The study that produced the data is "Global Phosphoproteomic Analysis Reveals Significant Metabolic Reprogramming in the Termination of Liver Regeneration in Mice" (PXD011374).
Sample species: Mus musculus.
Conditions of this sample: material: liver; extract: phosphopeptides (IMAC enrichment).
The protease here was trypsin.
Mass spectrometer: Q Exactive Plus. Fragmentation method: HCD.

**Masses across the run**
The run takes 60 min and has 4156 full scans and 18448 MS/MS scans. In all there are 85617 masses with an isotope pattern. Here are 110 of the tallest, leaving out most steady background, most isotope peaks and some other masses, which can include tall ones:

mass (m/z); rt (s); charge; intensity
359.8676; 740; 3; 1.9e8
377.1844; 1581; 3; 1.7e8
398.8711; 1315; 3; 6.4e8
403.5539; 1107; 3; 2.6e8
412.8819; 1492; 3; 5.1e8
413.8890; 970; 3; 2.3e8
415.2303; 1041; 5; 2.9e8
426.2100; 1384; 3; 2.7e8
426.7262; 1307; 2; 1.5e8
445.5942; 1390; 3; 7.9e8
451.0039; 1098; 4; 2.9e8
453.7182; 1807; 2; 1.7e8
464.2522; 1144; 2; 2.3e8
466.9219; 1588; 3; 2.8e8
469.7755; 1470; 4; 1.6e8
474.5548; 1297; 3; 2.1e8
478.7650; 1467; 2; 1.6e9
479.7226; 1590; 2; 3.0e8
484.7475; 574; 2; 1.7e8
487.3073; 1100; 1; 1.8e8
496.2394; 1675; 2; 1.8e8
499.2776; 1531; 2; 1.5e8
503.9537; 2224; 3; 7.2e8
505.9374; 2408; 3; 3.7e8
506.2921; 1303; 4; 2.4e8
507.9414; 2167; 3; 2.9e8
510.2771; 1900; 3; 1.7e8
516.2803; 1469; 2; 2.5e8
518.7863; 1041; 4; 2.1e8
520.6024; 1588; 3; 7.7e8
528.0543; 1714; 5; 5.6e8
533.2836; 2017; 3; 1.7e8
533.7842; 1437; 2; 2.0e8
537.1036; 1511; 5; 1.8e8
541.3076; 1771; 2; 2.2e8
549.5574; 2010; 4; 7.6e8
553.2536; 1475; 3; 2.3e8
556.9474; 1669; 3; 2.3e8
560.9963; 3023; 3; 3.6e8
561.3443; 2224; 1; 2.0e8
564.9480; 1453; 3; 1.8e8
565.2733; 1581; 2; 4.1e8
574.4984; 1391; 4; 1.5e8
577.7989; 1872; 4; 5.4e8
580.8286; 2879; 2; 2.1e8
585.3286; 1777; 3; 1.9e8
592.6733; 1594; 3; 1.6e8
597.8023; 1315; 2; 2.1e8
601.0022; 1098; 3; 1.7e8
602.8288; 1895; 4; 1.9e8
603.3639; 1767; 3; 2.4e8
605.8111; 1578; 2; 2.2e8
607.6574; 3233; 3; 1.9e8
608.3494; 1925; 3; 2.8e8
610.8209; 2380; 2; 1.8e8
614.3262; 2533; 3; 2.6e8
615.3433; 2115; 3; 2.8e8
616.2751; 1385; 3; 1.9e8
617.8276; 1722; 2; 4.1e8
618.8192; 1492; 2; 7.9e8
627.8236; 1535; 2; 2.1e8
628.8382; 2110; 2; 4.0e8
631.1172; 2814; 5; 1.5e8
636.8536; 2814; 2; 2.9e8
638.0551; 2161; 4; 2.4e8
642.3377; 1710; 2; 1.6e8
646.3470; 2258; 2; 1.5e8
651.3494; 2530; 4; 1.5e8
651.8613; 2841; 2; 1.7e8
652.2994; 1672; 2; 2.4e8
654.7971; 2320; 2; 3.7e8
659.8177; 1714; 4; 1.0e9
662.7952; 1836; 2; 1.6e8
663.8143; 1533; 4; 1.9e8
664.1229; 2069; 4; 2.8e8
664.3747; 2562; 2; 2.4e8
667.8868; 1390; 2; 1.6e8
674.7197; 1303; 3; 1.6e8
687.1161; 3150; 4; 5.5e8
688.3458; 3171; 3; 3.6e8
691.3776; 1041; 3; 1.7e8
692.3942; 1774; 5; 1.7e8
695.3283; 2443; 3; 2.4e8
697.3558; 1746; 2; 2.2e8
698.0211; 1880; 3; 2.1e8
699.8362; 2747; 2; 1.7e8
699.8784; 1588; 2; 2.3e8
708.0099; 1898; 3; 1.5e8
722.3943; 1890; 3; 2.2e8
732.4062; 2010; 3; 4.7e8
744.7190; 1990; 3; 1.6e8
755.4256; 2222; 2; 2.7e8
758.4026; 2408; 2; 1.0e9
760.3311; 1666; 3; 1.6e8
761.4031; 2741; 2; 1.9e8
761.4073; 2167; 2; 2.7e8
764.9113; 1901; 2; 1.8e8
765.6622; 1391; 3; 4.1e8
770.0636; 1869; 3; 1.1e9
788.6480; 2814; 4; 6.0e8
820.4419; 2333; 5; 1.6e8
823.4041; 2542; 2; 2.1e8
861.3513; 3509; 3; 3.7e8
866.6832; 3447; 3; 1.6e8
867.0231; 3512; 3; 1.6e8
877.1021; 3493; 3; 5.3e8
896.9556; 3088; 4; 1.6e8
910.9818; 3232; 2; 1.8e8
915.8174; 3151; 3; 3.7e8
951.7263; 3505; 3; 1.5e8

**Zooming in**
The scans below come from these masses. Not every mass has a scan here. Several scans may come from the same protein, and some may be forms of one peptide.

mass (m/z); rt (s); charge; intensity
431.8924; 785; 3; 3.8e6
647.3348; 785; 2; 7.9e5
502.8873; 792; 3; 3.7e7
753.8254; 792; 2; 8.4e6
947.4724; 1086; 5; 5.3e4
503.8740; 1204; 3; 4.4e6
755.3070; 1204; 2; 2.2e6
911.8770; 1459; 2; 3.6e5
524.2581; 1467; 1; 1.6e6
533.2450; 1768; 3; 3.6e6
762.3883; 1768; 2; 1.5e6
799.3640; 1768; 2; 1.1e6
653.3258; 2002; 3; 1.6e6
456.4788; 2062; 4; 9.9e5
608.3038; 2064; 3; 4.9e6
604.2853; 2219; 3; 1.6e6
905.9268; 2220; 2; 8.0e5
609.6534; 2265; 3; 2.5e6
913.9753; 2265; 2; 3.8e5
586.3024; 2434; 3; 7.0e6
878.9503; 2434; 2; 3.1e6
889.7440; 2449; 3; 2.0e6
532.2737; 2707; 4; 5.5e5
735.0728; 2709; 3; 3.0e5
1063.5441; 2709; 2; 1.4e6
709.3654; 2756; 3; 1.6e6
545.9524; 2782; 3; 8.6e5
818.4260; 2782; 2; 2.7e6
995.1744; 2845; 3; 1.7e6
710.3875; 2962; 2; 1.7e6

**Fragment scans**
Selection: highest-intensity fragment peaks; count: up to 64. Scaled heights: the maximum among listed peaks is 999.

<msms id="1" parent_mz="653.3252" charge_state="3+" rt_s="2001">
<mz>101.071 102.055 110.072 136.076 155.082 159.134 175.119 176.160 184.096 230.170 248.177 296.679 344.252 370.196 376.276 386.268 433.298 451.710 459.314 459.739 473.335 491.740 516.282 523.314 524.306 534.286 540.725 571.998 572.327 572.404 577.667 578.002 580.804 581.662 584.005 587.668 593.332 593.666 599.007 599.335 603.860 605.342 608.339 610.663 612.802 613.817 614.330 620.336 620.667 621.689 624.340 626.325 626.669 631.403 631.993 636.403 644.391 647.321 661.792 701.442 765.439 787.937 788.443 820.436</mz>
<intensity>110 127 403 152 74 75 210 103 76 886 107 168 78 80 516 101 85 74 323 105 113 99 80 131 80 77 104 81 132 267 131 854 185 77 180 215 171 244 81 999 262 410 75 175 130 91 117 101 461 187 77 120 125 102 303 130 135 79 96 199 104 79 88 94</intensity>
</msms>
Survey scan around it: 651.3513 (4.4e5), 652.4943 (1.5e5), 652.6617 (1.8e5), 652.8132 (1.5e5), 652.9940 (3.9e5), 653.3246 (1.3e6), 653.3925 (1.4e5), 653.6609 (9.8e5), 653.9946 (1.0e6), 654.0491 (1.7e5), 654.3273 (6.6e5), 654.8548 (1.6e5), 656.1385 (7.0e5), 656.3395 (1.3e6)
Ranked matches:
- (+229.16)-RHS(+79.97)M(+15.99)ENLELM(+15.99)K(+229.16) (confidence 0.99)
Assigned peaks: 102.06 = imm E; 110.07 = imm H; 230.17 = tag ion; 296.68 = b3-H3PO4++; 370.20 = b4-H3PO4++; 376.28 = y1; 386.27 = b1; 459.31 = y2-CH4SO; 491.74 = b6-H3PO4++; 523.31 = y2; 540.73 = b6++; 612.80 = b8-H3PO4++; 620.67 = prec-H3PO4+++; 631.99 = prec-CH4SO+++; 636.40 = y3; 647.32 = prec-H2O+++; 661.79 = b8++; 701.44 = y4-CH4SO; 765.44 = y4

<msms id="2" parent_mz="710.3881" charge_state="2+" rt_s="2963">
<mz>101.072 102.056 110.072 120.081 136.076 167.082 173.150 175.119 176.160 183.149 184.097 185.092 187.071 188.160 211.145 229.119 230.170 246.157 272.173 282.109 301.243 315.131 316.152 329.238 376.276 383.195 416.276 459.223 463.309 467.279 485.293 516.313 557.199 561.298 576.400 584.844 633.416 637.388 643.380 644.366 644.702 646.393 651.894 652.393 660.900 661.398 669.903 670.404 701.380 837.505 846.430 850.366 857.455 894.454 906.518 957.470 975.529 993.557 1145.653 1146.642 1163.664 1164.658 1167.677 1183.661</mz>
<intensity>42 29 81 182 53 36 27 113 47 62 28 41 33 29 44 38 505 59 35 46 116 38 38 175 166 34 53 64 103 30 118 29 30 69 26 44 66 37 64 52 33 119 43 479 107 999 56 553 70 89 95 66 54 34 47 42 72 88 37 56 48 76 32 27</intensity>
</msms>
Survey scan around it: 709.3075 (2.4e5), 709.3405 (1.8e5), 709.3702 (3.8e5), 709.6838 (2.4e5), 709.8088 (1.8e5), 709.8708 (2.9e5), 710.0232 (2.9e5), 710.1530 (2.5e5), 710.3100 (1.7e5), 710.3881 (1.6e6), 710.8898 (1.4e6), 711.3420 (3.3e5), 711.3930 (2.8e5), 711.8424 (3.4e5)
Ranked matches:
- (+229.16)-VSS(+79.97)GFGLSK(+229.16) (confidence 0.98)
Assigned peaks: 120.08 = imm F; 230.17 = tag ion; 301.24 = a1; 329.24 = b1; 376.28 = y1; 416.28 = b2; 463.31 = y2; 485.29 = b3-H3PO4; 576.40 = y3; 633.42 = y4; 661.40 = prec-H3PO4++; 701.38 = prec-H2O++; 837.51 = y6; 906.52 = y7-H3PO4; 957.47 = b7; 993.56 = y8-H3PO4

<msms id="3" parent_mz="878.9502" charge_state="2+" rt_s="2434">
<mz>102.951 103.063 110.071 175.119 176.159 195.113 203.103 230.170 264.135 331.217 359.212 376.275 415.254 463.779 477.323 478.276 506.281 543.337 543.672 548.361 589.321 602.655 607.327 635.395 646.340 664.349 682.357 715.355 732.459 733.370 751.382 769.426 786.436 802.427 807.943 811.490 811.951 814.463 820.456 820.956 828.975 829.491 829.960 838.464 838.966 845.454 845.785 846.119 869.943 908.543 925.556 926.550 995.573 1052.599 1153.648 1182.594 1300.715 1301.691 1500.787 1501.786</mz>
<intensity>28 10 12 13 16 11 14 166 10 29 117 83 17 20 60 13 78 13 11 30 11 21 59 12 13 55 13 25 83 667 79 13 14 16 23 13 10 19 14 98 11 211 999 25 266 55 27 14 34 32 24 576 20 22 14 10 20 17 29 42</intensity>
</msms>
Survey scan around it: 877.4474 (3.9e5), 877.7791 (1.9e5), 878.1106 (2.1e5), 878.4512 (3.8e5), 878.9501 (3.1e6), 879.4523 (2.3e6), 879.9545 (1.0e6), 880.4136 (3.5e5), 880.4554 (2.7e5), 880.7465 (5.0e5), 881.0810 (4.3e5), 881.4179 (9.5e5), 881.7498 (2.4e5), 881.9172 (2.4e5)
Ranked matches:
- (+229.16)-EFTGS(+79.97)PPPSATK(+229.16) (confidence 0.99)
Assigned peaks: 195.11 = int. PP; 230.17 = tag ion; 331.22 = a1; 359.21 = b1; 376.28 = y1; 415.25 = y6++; 463.78 = y7++; 477.32 = y2; 506.28 = b2; 548.36 = y3; 589.32 = b3-H2O; 607.33 = b3; 635.40 = y4; 646.34 = b4-H2O; 664.35 = b4; 733.37 = b5-H3PO4; 811.49 = y6-H2O; 829.49 = y6; 829.96 = prec-H3PO4++; 869.94 = prec-H2O++; 908.54 = y7-H2O; 926.55 = y7; 995.57 = y8-H3PO4; 1052.60 = y9-H3PO4; 1153.65 = y10-H3PO4; 1182.59 = b10-H3PO4; 1300.72 = y11-H3PO4

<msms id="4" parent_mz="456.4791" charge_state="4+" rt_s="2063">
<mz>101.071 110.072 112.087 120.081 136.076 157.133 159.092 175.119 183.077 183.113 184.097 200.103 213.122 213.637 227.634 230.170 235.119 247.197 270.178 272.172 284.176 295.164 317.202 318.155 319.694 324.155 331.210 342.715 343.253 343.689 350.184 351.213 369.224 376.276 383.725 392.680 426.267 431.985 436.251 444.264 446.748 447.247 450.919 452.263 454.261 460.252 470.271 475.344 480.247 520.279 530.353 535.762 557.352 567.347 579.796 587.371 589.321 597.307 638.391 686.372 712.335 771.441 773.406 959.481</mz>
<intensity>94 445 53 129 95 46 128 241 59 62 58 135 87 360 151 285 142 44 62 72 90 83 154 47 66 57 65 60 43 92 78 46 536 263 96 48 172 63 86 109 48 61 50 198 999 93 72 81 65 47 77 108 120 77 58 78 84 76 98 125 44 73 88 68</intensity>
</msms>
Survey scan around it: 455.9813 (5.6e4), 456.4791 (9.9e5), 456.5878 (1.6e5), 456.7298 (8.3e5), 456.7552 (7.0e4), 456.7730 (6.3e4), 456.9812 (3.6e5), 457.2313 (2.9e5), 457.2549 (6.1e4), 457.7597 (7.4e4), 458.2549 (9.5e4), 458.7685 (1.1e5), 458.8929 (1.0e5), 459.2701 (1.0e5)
Ranked matches:
- (+229.16)-SHIAQWSPHT(+79.97)PPR (confidence 0.99)
Assigned peaks: 101.07 = imm Q; 110.07 = imm H; 112.09 = imm R-NH3; 159.09 = imm W; 175.12 = y1; 200.10 = int. AQ; 227.63 = b2++; 230.17 = tag ion; 235.12 = int. PH; 272.17 = y2; 284.18 = b3++; 295.16 = y5-H3PO4++; 317.20 = b1; 319.69 = b4++; 343.69 = y6-H3PO4++; 351.21 = y3-H2O; 369.22 = y3; 383.73 = b5++; 392.68 = y6++; 426.27 = a2; 431.99 = prec-H3PO4++++; 436.25 = b2-H2O; 452.26 = y4-H3PO4; 454.26 = b2; 480.25 = y8-H3PO4++; 520.28 = b7++; 567.35 = b3; 579.80 = y10-H3PO4++; 589.32 = y5-H3PO4; 686.37 = y6-H3PO4; 773.41 = y7-H3PO4; 959.48 = y8-H3PO4

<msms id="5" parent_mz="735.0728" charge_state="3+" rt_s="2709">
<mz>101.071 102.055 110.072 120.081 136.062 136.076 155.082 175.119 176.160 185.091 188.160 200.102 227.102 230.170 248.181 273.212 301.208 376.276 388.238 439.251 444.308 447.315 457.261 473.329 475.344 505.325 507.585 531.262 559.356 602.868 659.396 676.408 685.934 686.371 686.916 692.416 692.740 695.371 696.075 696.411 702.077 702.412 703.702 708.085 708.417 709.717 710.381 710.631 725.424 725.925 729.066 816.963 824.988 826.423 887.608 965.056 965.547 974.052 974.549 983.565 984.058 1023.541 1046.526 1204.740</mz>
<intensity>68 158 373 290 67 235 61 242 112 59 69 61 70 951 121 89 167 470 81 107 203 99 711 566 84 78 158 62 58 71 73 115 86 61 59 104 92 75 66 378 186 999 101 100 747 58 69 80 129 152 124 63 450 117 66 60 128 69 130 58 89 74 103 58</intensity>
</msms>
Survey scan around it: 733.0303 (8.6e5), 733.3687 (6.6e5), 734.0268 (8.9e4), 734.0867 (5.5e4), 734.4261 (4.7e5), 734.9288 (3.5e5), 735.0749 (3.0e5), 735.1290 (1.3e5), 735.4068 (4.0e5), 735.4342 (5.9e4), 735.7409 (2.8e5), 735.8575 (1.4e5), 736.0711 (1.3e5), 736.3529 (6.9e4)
Ranked matches:
- (+229.16)-ASS(+79.97)PSLFSTEGK(+229.16)PK(+229.16) (confidence 0.98)
Assigned peaks: 102.06 = imm E; 120.08 = imm F; 185.09 = int. PS; 230.17 = tag ion; 273.21 = a1; 301.21 = b1; 376.28 = y1; 388.24 = b2; 444.31 = y4++; 457.26 = b3-H3PO4; 473.33 = y2; 559.36 = y6++; 602.87 = y7++; 676.41 = y8++; 702.41 = prec-H3PO4+++; 729.07 = prec-H2O+++; 824.99 = y11++; 887.61 = y4; 1204.74 = y7

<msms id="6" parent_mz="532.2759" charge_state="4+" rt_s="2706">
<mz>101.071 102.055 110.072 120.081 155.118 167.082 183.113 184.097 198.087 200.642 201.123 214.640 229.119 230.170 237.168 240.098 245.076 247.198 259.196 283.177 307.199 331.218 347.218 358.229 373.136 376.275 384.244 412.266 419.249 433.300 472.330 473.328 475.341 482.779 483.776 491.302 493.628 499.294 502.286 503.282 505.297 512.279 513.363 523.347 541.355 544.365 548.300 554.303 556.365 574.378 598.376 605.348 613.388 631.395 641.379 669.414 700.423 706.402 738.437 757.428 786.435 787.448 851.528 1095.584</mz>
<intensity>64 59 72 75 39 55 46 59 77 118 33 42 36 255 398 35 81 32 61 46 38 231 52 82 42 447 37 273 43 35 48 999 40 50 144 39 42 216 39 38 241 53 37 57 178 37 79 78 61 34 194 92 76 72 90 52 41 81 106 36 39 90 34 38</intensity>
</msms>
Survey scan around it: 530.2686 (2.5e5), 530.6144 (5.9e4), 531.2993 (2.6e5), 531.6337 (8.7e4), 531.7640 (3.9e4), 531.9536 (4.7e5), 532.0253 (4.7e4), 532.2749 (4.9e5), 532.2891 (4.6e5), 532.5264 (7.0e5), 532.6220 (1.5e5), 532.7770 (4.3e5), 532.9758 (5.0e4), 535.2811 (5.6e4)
Ranked matches:
- (+229.16)-TPLGAS(+79.97)LDEQSSGTPK(+229.16) (confidence 0.90)
Assigned peaks: 101.07 = imm Q; 102.06 = imm E; 201.12 = int. LD-CO; 229.12 = int. LD; 230.17 = tag ion; 237.17 = y2++; 245.08 = int. DE; 307.20 = y4-H2O++; 331.22 = b1; 373.14 = int. DEQ; 376.28 = y1; 473.33 = y2; 513.36 = a3; 523.35 = b3-H2O; 541.36 = b3; 556.37 = y3-H2O; 574.38 = y3; 598.38 = b4; 613.39 = y4-H2O; 631.40 = y4; 669.41 = b5; 700.42 = y5-H2O; 738.44 = b6-H3PO4; 787.45 = y6-H2O; 1095.58 = b9-H3PO4

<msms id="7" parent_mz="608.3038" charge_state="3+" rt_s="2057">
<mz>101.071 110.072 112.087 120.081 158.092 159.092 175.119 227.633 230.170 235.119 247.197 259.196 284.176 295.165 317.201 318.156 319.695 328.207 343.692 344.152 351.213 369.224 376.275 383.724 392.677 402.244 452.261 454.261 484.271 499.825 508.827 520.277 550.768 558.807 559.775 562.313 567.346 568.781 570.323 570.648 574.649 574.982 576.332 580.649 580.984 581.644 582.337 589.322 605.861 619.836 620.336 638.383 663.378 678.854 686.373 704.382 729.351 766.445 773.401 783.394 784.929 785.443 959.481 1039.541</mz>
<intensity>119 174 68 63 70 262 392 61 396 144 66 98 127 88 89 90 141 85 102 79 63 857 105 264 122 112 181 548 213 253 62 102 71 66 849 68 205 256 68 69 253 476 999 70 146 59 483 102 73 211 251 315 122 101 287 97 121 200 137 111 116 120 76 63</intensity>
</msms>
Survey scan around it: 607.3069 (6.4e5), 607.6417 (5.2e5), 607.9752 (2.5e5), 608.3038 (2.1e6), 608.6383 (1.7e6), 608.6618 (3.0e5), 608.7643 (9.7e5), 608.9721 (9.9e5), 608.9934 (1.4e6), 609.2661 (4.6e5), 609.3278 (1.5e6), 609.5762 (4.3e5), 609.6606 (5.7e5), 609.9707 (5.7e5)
The same neutral mass as scan 4, in a different charge state and at about the same time. The peaks in common include scan 4's b3, b3++, b4++, b5++, b7++, y1, y3 and y6++.
Ranked matches:
- (+229.16)-SHIAQWSPHT(+79.97)PPR (confidence 0.99)
Assigned peaks: 101.07 = imm Q; 110.07 = imm H; 112.09 = imm R-NH3; 158.09 = y1-NH3; 159.09 = imm W; 175.12 = y1; 227.63 = b2++; 230.17 = tag ion; 235.12 = int. PH; 284.18 = b3++; 295.17 = y5-H3PO4++; 317.20 = b1; 319.70 = b4++; 343.69 = y6-H3PO4++; 344.15 = y5++; 351.21 = y3-H2O; 369.22 = y3; 383.72 = b5++; 392.68 = y6++; 452.26 = y4-H3PO4; 454.26 = b2; 520.28 = b7++; 567.35 = b3; 589.32 = y5-H3PO4; 638.38 = b4; 678.85 = b10-H3PO4++; 686.37 = y6-H3PO4; 766.45 = b5; 773.40 = y7-H3PO4; 959.48 = y8-H3PO4; 1039.54 = b7

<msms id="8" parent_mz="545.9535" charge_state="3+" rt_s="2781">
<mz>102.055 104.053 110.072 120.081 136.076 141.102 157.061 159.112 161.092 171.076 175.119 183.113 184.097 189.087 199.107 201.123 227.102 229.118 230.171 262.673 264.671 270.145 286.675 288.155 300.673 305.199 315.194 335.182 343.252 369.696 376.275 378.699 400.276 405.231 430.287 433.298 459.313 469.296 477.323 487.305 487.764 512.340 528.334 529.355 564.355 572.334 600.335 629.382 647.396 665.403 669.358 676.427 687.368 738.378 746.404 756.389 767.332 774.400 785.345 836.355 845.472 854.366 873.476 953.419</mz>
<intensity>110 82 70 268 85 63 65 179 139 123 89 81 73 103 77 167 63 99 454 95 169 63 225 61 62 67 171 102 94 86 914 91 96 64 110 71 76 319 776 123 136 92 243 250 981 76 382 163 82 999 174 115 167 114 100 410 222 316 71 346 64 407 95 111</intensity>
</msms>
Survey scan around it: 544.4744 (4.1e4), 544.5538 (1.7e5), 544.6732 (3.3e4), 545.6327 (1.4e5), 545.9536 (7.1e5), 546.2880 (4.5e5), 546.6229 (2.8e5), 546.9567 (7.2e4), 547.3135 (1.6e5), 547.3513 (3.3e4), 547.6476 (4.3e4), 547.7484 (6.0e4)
Ranked matches:
- (+229.16)-IGS(+79.97)MSSVTSTK(+229.16) (confidence 0.95)
Assigned peaks: 104.05 = imm M; 161.09 = int. TS-CO; 171.08 = int. TS-H2O; 183.11 = int. VT-H2O; 189.09 = int. TS; 201.12 = int. VT; 230.17 = tag ion; 270.15 = int. SVT-H2O; 288.16 = int. SVT; 343.25 = b1; 376.28 = y1; 400.28 = b2; 459.31 = y2-H2O; 469.30 = b3-H3PO4; 477.32 = y2; 564.36 = y3; 600.34 = b4-H3PO4; 647.40 = y4-H2O; 665.40 = y4; 687.37 = b5-H3PO4; 767.33 = b5-H2O; 774.40 = b6-H3PO4; 785.35 = b5; 854.37 = b6-H2O; 873.48 = b7-H3PO4

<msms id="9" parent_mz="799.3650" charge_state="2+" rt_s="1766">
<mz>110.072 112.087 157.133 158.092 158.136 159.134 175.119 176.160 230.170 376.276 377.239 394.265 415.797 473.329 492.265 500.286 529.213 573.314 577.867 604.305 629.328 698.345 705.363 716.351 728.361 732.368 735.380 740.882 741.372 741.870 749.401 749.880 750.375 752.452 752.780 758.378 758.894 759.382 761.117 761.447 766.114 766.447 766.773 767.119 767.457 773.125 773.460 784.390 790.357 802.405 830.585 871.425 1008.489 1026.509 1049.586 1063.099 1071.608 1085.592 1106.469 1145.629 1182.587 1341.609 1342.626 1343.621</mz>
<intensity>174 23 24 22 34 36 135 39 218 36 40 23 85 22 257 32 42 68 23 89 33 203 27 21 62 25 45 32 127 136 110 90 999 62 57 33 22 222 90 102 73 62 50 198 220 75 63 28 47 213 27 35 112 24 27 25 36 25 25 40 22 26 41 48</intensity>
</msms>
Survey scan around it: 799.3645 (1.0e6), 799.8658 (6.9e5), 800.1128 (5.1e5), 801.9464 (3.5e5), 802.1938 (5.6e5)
Ranked matches:
- (+229.16)-FDHS(+79.97)PTPSASSR (confidence 0.98)
Assigned peaks: 110.07 = imm H; 112.09 = imm R-NH3; 158.09 = y1-NH3; 175.12 = y1; 230.17 = tag ion; 377.24 = b1; 492.27 = b2; 604.31 = y6; 629.33 = b3; 698.35 = b4-H3PO4; 750.38 = prec-H3PO4++; 784.39 = y8-H2O; 790.36 = prec-H2O++; 802.41 = y8; 871.43 = y9-H3PO4; 1008.49 = y10-H3PO4; 1106.47 = y10

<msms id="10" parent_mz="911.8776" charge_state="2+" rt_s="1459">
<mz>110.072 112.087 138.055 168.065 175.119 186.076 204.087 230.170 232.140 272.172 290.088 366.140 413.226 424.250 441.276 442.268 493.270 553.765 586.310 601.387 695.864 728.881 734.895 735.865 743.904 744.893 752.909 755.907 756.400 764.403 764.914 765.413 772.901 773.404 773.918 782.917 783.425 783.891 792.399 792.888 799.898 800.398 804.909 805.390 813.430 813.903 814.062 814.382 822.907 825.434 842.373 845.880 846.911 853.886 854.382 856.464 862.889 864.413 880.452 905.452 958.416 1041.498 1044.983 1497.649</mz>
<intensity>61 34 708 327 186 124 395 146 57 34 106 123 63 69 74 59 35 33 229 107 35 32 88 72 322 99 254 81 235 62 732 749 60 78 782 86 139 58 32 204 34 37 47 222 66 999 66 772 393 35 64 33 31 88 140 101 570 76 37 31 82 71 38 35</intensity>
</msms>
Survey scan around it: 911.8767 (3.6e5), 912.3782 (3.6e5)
Ranked matches: unassigned

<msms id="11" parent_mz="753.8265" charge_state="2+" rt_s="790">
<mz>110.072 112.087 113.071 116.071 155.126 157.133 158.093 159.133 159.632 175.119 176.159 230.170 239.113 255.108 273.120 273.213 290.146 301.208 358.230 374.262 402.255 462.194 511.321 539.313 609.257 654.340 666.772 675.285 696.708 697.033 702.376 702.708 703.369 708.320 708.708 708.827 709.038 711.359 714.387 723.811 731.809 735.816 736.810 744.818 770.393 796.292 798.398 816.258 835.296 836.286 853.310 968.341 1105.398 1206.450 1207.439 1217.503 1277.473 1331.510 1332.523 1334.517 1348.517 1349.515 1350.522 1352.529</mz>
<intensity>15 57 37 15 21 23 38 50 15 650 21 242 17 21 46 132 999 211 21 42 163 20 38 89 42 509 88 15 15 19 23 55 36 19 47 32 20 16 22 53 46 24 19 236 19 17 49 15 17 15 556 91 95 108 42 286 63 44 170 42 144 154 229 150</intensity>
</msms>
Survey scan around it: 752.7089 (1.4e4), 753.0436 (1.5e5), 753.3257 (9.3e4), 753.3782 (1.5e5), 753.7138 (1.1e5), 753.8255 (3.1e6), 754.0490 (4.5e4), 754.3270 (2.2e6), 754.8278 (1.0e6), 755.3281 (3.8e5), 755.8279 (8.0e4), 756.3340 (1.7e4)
Ranked matches:
- (+229.16)-ATHDGSSC(+57.02)GDDR (confidence 0.99)
Assigned peaks: 110.07 = imm H; 112.09 = imm R-NH3; 158.09 = y1-NH3; 175.12 = y1; 230.17 = tag ion; 239.11 = int. TH; 273.12 = y2-NH3; 273.21 = a1; 290.15 = y2; 301.21 = b1; 374.26 = a2; 402.26 = b2; 462.19 = y4; 511.32 = a3; 539.31 = b3; 609.26 = b10++; 654.34 = b4; 666.77 = b11++; 711.36 = b5; 744.82 = prec-H2O++; 796.29 = y7; 798.40 = b6; 835.30 = y8-H2O; 836.29 = y8-NH3; 853.31 = y8; 968.34 = y9; 1105.40 = y10; 1206.45 = y11; 1217.50 = b10; 1332.52 = b11

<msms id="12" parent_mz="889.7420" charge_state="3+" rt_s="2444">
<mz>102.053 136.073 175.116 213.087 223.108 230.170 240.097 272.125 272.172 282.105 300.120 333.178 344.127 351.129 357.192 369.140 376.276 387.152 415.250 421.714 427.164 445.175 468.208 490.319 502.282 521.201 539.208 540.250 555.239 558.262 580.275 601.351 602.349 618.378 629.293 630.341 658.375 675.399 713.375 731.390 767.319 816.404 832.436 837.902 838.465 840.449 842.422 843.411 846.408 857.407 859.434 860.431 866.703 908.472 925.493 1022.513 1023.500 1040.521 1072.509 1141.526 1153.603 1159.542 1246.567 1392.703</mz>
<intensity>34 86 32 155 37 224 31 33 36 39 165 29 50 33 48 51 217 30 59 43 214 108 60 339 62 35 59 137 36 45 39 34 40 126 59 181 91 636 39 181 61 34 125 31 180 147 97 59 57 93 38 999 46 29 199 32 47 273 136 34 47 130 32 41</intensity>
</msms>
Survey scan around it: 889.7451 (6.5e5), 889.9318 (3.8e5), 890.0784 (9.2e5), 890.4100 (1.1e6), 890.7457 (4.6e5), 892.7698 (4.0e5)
Ranked matches:
- (+229.16)-ANSQTEPDSSS(+79.97)TLDSYGQNK(+229.16) (confidence 0.70)
- (+229.16)-ANSQTEPDSSST(+79.97)LDSYGQNK(+229.16) (confidence 0.15)
- (+229.16)-ANSQTEPDSS(+79.97)STLDSYGQNK(+229.16) (confidence 0.10)
Assigned peaks (first sequence): 136.07 = imm Y; 213.09 = int. PD; 230.17 = tag ion; 300.12 = int. PDS; 376.28 = y1; 387.15 = int. PDSS; 415.25 = b2; 490.32 = y2; 502.28 = b3; 601.35 = y3-NH3; 602.35 = a4; 618.38 = y3; 630.34 = b4; 658.38 = y4-NH3; 675.40 = y4; 713.38 = b5-H2O; 731.39 = b5; 832.44 = a6; 838.47 = y5; 842.42 = b6-H2O; 843.41 = b6-NH3; 860.43 = b6; 908.47 = y6-NH3; 925.49 = y6; 1022.51 = y7-H2O; 1023.50 = y7-NH3; 1040.52 = y7; 1072.51 = b8; 1141.53 = b9-H2O; 1153.60 = y8; 1159.54 = b9; 1246.57 = b10

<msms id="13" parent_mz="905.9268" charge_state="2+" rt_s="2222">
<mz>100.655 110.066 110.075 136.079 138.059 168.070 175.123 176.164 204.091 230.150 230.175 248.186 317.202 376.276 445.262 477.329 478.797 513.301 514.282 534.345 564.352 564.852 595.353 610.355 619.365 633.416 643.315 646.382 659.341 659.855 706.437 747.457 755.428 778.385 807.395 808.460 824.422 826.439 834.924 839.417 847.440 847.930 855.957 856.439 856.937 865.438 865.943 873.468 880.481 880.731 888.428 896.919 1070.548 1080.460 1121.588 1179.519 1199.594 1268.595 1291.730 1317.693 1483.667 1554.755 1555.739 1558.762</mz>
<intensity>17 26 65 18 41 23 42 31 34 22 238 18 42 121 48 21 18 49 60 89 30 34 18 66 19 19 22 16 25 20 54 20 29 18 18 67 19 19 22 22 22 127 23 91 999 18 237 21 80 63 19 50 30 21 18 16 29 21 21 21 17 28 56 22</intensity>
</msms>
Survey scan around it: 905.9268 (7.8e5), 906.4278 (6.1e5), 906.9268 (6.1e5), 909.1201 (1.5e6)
Ranked matches:
- (+229.16)-SQS(+79.97)EYC(+57.02)NVGTK(+229.16) (confidence 0.99)
Assigned peaks: 317.20 = b1; 376.28 = y1; 445.26 = b2; 477.33 = y2; 514.28 = b3-H3PO4; 534.35 = y3; 633.42 = y4; 747.46 = y5; 856.94 = prec-H3PO4++; 896.92 = prec-H2O++; 1070.55 = y7; 1080.46 = b7-H3PO4; 1199.59 = y8

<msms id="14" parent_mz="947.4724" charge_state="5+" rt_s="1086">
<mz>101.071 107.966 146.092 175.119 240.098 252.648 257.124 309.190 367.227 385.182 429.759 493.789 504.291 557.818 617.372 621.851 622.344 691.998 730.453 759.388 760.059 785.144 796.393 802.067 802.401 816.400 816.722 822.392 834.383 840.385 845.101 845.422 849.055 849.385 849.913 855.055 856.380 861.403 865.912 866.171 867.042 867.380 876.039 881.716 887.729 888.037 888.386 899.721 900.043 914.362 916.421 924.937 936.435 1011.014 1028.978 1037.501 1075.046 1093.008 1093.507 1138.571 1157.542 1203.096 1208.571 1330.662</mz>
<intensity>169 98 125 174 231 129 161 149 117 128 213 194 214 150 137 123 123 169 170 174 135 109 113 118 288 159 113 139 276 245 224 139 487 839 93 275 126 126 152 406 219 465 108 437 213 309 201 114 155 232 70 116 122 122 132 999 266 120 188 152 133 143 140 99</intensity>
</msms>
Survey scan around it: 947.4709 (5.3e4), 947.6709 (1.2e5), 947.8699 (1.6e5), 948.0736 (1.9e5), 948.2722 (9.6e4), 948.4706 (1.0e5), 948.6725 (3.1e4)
Ranked matches:
- (+229.16)-HHLLQQQQQQQHQQQQQQQPQQQQQQHQQQQQQQR (confidence 0.90)
Assigned peaks: 101.07 = imm Q; 175.12 = y1; 252.65 = b2++; 309.19 = b3++; 367.23 = b1; 385.18 = int. QQQ; 429.76 = b5++; 493.79 = b6++; 504.29 = b2; 557.82 = b7++; 617.37 = b3; 621.85 = b8++; 692.00 = y16+++; 730.45 = b4; 759.39 = b16+++; 802.07 = b17+++; 802.40 = b17+++ 13C; 916.42 = y14-NH3++; 924.94 = y14++; 1028.98 = y16-NH3++; 1037.50 = y16++; 1093.01 = y17-NH3++; 1093.51 = y17-NH3++ 13C; 1138.57 = b16++; 1208.57 = y9; 1330.66 = b19++

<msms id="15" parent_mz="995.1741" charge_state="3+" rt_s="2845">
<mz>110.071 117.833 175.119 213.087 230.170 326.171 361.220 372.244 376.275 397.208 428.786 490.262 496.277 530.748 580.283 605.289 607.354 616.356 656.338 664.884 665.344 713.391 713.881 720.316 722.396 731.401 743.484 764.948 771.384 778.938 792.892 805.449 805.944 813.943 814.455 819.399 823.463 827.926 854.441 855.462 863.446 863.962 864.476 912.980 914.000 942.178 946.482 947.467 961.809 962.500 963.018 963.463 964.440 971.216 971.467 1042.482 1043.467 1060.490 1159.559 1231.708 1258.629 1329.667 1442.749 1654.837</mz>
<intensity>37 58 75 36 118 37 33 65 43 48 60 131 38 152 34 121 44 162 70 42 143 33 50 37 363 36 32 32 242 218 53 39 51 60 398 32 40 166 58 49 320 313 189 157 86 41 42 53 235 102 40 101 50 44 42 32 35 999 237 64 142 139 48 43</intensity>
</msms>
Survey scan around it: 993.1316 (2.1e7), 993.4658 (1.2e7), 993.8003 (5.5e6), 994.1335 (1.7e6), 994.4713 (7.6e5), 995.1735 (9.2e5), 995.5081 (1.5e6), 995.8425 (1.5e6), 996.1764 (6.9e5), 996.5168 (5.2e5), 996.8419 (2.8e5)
Ranked matches:
- (+229.16)-S(+79.97)K(+229.16)SISSSNPDLAVVPGSVDDEVSR (confidence 0.65)
- (+229.16)-SK(+229.16)S(+79.97)ISSSNPDLAVVPGSVDDEVSR (confidence 0.30)
Assigned peaks (first sequence): 175.12 = y1; 213.09 = int. PD; 230.17 = tag ion; 326.17 = int. PDL; 361.22 = y3; 372.24 = b3-H3PO4++; 397.21 = int. PDLA; 428.79 = b4-H3PO4++; 490.26 = y4; 496.28 = int. PDLAV; 530.75 = y10++; 580.28 = y11++; 605.29 = y5; 616.36 = b8-H3PO4++; 656.34 = b8-H2O++; 664.88 = b9-H3PO4++; 665.34 = b8++; 720.32 = y6; 722.40 = b10-H3PO4++; 743.48 = b3-H3PO4; 771.38 = b10++; 778.94 = b11-H3PO4++; 814.46 = b12-H3PO4++; 827.93 = b11++; 854.44 = b12-H2O++; 863.45 = b12++; 912.98 = b13++; 963.46 = y19-NH3++; 1042.48 = y10-H2O; 1043.47 = y10-NH3; 1060.49 = y10; 1159.56 = y11; 1231.71 = b8-H3PO4; 1258.63 = y12; 1442.75 = y14; 1654.84 = b11

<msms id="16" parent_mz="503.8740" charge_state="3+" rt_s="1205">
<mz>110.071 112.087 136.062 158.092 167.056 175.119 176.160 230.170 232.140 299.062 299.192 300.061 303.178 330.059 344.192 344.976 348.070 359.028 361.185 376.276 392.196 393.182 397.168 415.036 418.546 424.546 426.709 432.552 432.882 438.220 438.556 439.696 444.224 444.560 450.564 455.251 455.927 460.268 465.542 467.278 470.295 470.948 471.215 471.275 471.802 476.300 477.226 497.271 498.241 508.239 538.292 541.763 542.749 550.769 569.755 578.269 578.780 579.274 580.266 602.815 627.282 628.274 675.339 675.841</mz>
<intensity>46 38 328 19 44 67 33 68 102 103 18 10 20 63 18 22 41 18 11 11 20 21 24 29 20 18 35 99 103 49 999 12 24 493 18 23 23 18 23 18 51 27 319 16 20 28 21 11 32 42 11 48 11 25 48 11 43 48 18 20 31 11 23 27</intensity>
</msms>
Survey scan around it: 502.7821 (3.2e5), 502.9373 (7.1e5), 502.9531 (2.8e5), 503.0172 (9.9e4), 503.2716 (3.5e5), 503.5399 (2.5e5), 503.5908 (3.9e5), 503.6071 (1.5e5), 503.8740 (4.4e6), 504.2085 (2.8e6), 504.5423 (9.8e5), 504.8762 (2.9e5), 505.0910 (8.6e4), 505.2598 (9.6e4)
Ranked matches:
- (+229.16)-S(+79.97)YS(+79.97)REHEGR (confidence 0.98)
Assigned peaks: 110.07 = imm H; 112.09 = imm R-NH3; 158.09 = y1-NH3; 175.12 = y1; 230.17 = tag ion; 232.14 = y2; 361.19 = y3; 392.20 = y6++; 393.18 = b4-H3PO4++; 397.17 = b1; 426.71 = y7-H3PO4++; 471.22 = prec-H3PO4+++; 498.24 = y4; 508.24 = y8-H3PO4++; 627.28 = y5

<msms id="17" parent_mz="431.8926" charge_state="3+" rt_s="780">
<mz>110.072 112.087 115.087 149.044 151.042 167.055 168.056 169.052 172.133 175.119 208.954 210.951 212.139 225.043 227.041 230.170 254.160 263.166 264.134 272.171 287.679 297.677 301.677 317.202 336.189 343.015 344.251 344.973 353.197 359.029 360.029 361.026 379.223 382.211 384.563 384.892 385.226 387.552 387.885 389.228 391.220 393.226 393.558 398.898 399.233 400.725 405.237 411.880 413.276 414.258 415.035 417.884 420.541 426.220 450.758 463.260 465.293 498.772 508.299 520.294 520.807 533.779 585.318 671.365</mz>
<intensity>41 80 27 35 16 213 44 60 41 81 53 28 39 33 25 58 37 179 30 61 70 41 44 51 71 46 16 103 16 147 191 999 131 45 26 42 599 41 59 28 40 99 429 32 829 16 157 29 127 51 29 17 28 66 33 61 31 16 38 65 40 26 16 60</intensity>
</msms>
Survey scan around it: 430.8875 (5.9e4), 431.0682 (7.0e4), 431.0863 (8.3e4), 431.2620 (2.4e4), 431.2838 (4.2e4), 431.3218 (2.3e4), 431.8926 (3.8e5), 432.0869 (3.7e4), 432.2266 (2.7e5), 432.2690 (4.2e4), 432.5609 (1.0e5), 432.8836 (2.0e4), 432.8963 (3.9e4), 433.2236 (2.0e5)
Ranked matches:
- (+229.16)-RSES(+79.97)PRPR (confidence 0.98)
Assigned peaks: 112.09 = imm R-NH3; 175.12 = y1; 230.17 = tag ion; 254.16 = y2-H2O; 263.17 = y4++; 272.17 = y2; 297.68 = y5-H3PO4++; 301.68 = b3++; 336.19 = b4-H3PO4++; 399.23 = prec-H3PO4+++; 426.22 = prec-NH3+++; 508.30 = y4-NH3; 585.32 = b3-NH3; 671.37 = b4-H3PO4

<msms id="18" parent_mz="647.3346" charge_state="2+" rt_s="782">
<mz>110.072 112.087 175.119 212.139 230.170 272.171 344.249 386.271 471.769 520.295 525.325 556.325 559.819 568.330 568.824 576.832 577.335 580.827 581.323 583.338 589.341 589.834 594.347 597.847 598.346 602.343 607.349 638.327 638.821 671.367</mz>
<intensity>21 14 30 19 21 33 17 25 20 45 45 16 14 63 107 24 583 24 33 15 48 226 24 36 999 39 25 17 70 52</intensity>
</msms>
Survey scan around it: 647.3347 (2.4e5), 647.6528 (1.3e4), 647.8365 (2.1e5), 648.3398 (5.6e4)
Ranked matches:
- (+229.16)-RSES(+79.97)PRPR (confidence 0.99)
Assigned peaks: 112.09 = imm R-NH3; 175.12 = y1; 230.17 = tag ion; 272.17 = y2; 386.27 = b1; 525.33 = y4; 594.35 = y5-H3PO4; 598.35 = prec-H3PO4++; 602.34 = b3; 638.33 = prec-H2O++; 638.82 = prec-NH3++; 671.37 = b4-H3PO4

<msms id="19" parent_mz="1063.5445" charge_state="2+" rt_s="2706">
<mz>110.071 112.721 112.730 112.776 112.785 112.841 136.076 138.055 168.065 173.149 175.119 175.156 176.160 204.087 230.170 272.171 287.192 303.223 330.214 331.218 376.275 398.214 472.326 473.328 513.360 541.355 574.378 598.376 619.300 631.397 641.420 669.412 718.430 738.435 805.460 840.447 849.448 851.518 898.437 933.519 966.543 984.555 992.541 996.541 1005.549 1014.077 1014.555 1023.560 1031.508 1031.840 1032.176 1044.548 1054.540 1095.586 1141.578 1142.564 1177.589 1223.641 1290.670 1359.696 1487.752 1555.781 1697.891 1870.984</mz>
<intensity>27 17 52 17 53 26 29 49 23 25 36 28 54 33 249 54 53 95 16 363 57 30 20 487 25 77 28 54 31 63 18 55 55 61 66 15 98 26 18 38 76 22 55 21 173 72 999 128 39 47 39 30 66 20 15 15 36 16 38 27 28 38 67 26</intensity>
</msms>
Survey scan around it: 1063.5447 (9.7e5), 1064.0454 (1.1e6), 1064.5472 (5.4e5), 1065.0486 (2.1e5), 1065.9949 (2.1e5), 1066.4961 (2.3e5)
The same neutral mass as scan 6, in a different charge state and at about the same time. Recurring here: scan 6's b1, b3, b4, b5, y1, y2, y3 and y4.
Ranked matches:
- (+229.16)-TPLGAS(+79.97)LDEQSSGTPK(+229.16) (confidence 0.99)
Assigned peaks: 230.17 = tag ion; 303.22 = a1; 331.22 = b1; 376.28 = y1; 473.33 = y2; 513.36 = a3; 541.36 = b3; 574.38 = y3; 598.38 = b4; 631.40 = y4; 641.42 = a5; 669.41 = b5; 718.43 = y5; 738.44 = b6-H3PO4; 805.46 = y6; 849.45 = y15-H3PO4++; 851.52 = b7-H3PO4; 898.44 = y15++; 933.52 = y7; 966.54 = b8-H3PO4; 1014.56 = prec-H3PO4++; 1044.55 = y8-H2O; 1054.54 = prec-H2O++; 1095.59 = b9-H3PO4; 1177.59 = y9; 1223.64 = b10-H3PO4; 1290.67 = y10; 1359.70 = y11-H3PO4; 1487.75 = y13-H3PO4; 1555.78 = b14-H3PO4; 1697.89 = y15-H3PO4

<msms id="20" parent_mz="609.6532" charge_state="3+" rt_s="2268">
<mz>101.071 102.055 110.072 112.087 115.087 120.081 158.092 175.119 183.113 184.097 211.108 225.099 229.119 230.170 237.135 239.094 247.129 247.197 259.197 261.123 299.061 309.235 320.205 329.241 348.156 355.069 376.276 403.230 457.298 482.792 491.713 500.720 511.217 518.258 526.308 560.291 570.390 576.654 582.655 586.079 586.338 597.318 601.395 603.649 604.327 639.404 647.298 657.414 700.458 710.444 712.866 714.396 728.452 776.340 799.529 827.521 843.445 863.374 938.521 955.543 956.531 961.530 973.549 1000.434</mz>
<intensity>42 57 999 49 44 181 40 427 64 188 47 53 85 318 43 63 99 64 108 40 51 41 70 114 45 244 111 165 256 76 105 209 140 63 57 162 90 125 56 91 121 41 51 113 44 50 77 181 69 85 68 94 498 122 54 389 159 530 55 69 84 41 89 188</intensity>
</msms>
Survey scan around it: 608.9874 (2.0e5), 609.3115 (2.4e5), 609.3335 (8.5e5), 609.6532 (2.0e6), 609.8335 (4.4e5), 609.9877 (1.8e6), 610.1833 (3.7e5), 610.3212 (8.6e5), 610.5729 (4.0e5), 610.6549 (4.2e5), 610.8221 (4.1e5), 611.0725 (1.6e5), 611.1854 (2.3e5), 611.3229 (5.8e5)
Ranked matches:
- (+229.16)-VQISAVHSEEDIDR (confidence 0.99)
Assigned peaks: 101.07 = imm Q; 102.06 = imm E; 110.07 = imm H; 112.09 = imm R-NH3; 158.09 = y1-NH3; 175.12 = y1; 225.10 = int. HS; 229.12 = int. DI; 230.17 = tag ion; 237.14 = int. VH; 329.24 = b1; 403.23 = y3; 457.30 = b2; 482.79 = b7++; 491.71 = y8-H2O++; 500.72 = y8++; 518.26 = y4; 526.31 = b8++; 603.65 = prec-H2O+++; 639.40 = b4-H2O; 647.30 = y5; 657.41 = b4; 700.46 = a5; 710.44 = b5-H2O; 712.87 = b11++; 728.45 = b5; 776.34 = y6; 799.53 = a6; 827.52 = b6; 863.37 = y7; 1000.43 = y8

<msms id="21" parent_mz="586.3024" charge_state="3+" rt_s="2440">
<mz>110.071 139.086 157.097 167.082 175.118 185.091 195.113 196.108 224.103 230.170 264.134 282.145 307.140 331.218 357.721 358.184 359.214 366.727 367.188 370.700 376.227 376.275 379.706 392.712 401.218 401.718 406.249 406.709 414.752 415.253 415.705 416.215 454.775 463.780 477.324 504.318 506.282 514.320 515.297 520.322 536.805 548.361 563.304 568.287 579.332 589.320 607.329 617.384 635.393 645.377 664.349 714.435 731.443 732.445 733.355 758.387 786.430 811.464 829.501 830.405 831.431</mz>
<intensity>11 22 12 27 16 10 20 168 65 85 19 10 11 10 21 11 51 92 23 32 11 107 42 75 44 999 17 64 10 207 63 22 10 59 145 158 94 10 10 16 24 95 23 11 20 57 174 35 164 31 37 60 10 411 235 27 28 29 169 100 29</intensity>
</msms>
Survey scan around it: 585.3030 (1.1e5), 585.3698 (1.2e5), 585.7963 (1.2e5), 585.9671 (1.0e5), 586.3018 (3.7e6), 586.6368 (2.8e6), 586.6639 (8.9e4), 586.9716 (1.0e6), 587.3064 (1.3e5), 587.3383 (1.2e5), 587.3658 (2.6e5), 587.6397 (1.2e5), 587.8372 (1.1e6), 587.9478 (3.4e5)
Same neutral mass as scan 3, in a different charge state and at about the same time. Recurring here: that scan's b4, y1, y2, y3, y4, y6, y6++ and y7++.
Ranked matches:
- (+229.16)-EFTGS(+79.97)PPPSATK(+229.16) (confidence 0.99)
Assigned peaks: 157.10 = int. PS-CO; 167.08 = int. PS-H2O; 185.09 = int. PS; 195.11 = int. PP; 230.17 = tag ion; 264.13 = int. PPS-H2O; 282.15 = int. PPS; 331.22 = a1; 357.72 = y5-H2O++; 359.21 = b1; 366.73 = y5++; 376.28 = y1; 406.25 = y6-H2O++; 415.25 = y6++; 454.78 = y7-H2O++; 463.78 = y7++; 477.32 = y2; 506.28 = b2; 548.36 = y3; 579.33 = a3; 589.32 = b3-H2O; 607.33 = b3; 617.38 = y4-H2O; 635.39 = y4; 664.35 = b4; 714.44 = y5-H2O; 732.45 = y5; 829.50 = y6

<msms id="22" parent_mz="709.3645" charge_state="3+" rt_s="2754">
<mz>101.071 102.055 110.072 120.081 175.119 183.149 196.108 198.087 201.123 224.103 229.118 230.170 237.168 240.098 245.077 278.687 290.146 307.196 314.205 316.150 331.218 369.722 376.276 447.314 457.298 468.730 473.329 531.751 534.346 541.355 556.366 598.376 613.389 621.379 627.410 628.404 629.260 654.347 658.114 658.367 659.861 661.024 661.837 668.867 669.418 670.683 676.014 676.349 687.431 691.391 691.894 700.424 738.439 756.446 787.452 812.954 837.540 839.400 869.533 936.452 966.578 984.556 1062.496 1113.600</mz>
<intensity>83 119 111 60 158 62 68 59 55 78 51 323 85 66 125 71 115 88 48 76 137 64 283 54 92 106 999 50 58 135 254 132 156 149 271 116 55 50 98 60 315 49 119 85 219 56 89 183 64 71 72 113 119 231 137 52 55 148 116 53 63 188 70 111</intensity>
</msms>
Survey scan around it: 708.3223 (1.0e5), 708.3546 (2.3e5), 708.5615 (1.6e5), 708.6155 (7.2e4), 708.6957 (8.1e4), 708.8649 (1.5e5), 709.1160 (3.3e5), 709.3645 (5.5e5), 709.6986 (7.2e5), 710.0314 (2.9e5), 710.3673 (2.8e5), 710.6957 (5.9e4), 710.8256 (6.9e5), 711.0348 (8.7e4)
The same neutral mass as scan 19, in a different charge state. A modification may sit on another residue here, which would move the fragments between the two sites. Shared peaks include scan 19's b1, b3, b4, b5, y1 and y2.
Ranked matches:
- (+229.16)-TPLGASLDEQSSGT(+79.97)PK(+229.16) (confidence 0.99)
Assigned peaks: 101.07 = imm Q; 102.06 = imm E; 201.12 = int. SL; 229.12 = int. LD; 230.17 = tag ion; 237.17 = y2++; 245.08 = int. DE; 278.69 = y3-H3PO4++; 307.20 = y4-H3PO4++; 316.15 = int. SLD; 331.22 = b1; 376.28 = y1; 473.33 = y2; 541.36 = b3; 556.37 = y3-H3PO4; 598.38 = b4; 613.39 = y4-H3PO4; 654.35 = y3; 669.42 = b5; 700.42 = y5-H3PO4; 738.44 = b6-H2O; 756.45 = b6; 787.45 = y6-H3PO4; 869.53 = b7; 984.56 = b8; 1113.60 = b9

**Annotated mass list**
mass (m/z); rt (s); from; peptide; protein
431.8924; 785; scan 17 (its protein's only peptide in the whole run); (+229.16)-RSES(+79.97)PRPR; Kdm6b (rests on one peptide)
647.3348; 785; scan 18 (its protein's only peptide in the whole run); (+229.16)-RSES(+79.97)PRPR; Kdm6b (rests on one peptide)
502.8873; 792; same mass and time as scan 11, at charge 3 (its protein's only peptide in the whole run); (+229.16)-ATHDGSSC(+57.02)GDDR; Lamp2 (rests on one peptide)
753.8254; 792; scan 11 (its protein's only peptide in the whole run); (+229.16)-ATHDGSSC(+57.02)GDDR; Lamp2 (rests on one peptide)
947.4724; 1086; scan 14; (+229.16)-HHLLQQQQQQQHQQQQQQQPQQQQQQHQQQQQQQR; Tbc1d5
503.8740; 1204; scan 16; (+229.16)-S(+79.97)YS(+79.97)REHEGR; Clk3
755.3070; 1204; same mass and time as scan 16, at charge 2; (+229.16)-S(+79.97)YS(+79.97)REHEGR; Clk3
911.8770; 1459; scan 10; unknown; -
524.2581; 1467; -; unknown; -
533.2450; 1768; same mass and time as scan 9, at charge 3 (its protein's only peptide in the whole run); (+229.16)-FDHS(+79.97)PTPSASSR; Clock (rests on one peptide)
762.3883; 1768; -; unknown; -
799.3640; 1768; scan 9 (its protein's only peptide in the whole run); (+229.16)-FDHS(+79.97)PTPSASSR; Clock (rests on one peptide)
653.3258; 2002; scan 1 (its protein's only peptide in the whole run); (+229.16)-RHS(+79.97)M(+15.99)ENLELM(+15.99)K(+229.16); Gpsm2 (rests on one peptide)
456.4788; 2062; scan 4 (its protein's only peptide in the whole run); (+229.16)-SHIAQWSPHT(+79.97)PPR; Il6st (rests on one peptide)
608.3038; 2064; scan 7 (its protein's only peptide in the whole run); (+229.16)-SHIAQWSPHT(+79.97)PPR; Il6st (rests on one peptide)
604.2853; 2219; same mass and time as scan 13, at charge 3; (+229.16)-SQS(+79.97)EYC(+57.02)NVGTK(+229.16); Wdfy3
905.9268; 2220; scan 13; (+229.16)-SQS(+79.97)EYC(+57.02)NVGTK(+229.16); Wdfy3
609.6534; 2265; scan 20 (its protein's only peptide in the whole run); (+229.16)-VQISAVHSEEDIDR; Gcat (rests on one peptide)
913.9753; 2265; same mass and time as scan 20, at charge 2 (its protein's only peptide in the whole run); (+229.16)-VQISAVHSEEDIDR; Gcat (rests on one peptide)
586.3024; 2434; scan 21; (+229.16)-EFTGS(+79.97)PPPSATK(+229.16); Tbc1d5
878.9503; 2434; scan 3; (+229.16)-EFTGS(+79.97)PPPSATK(+229.16); Tbc1d5
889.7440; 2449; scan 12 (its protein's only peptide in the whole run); (+229.16)-ANSQTEPDSSS(+79.97)TLDSYGQNK(+229.16) (site uncertain); Slc2a9 (rests on one peptide)
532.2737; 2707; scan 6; (+229.16)-TPLGAS(+79.97)LDEQSSGTPK(+229.16); Itprid2
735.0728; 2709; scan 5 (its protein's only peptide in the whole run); (+229.16)-ASS(+79.97)PSLFSTEGK(+229.16)PK(+229.16); Sh3kbp1 (rests on one peptide)
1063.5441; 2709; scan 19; (+229.16)-TPLGAS(+79.97)LDEQSSGTPK(+229.16); Itprid2
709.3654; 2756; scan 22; (+229.16)-TPLGASLDEQSSGT(+79.97)PK(+229.16); Itprid2
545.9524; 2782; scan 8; (+229.16)-IGS(+79.97)MSSVTSTK(+229.16); Itprid2
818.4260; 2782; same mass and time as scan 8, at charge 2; (+229.16)-IGS(+79.97)MSSVTSTK(+229.16); Itprid2
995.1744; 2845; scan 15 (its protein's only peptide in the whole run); (+229.16)-S(+79.97)K(+229.16)SISSSNPDLAVVPGSVDDEVSR (site uncertain); Dock6 (rests on one peptide)
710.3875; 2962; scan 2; (+229.16)-VSS(+79.97)GFGLSK(+229.16); Wdfy3

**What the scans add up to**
- Scans 2 and 13: 2 peptides of WD repeat and FYVE domain-containing protein 3 (Wdfy3, Q6VNB8). These scans cover residues 1940-1950 and 2275-2283 of its 3508 residues.
- Scans 3, 14 and 21: 2 peptides of TBC1 domain family member 5 (Tbc1d5, Q80XQ2). These scans cover residues 506-540 and 574-585 of its 815 residues.
- Scans 6, 8, 19 and 22: 2 peptides of Protein ITPRID2 (Itprid2, Q922B9). These scans cover residues 85-100 and 266-276 of its 1252 residues.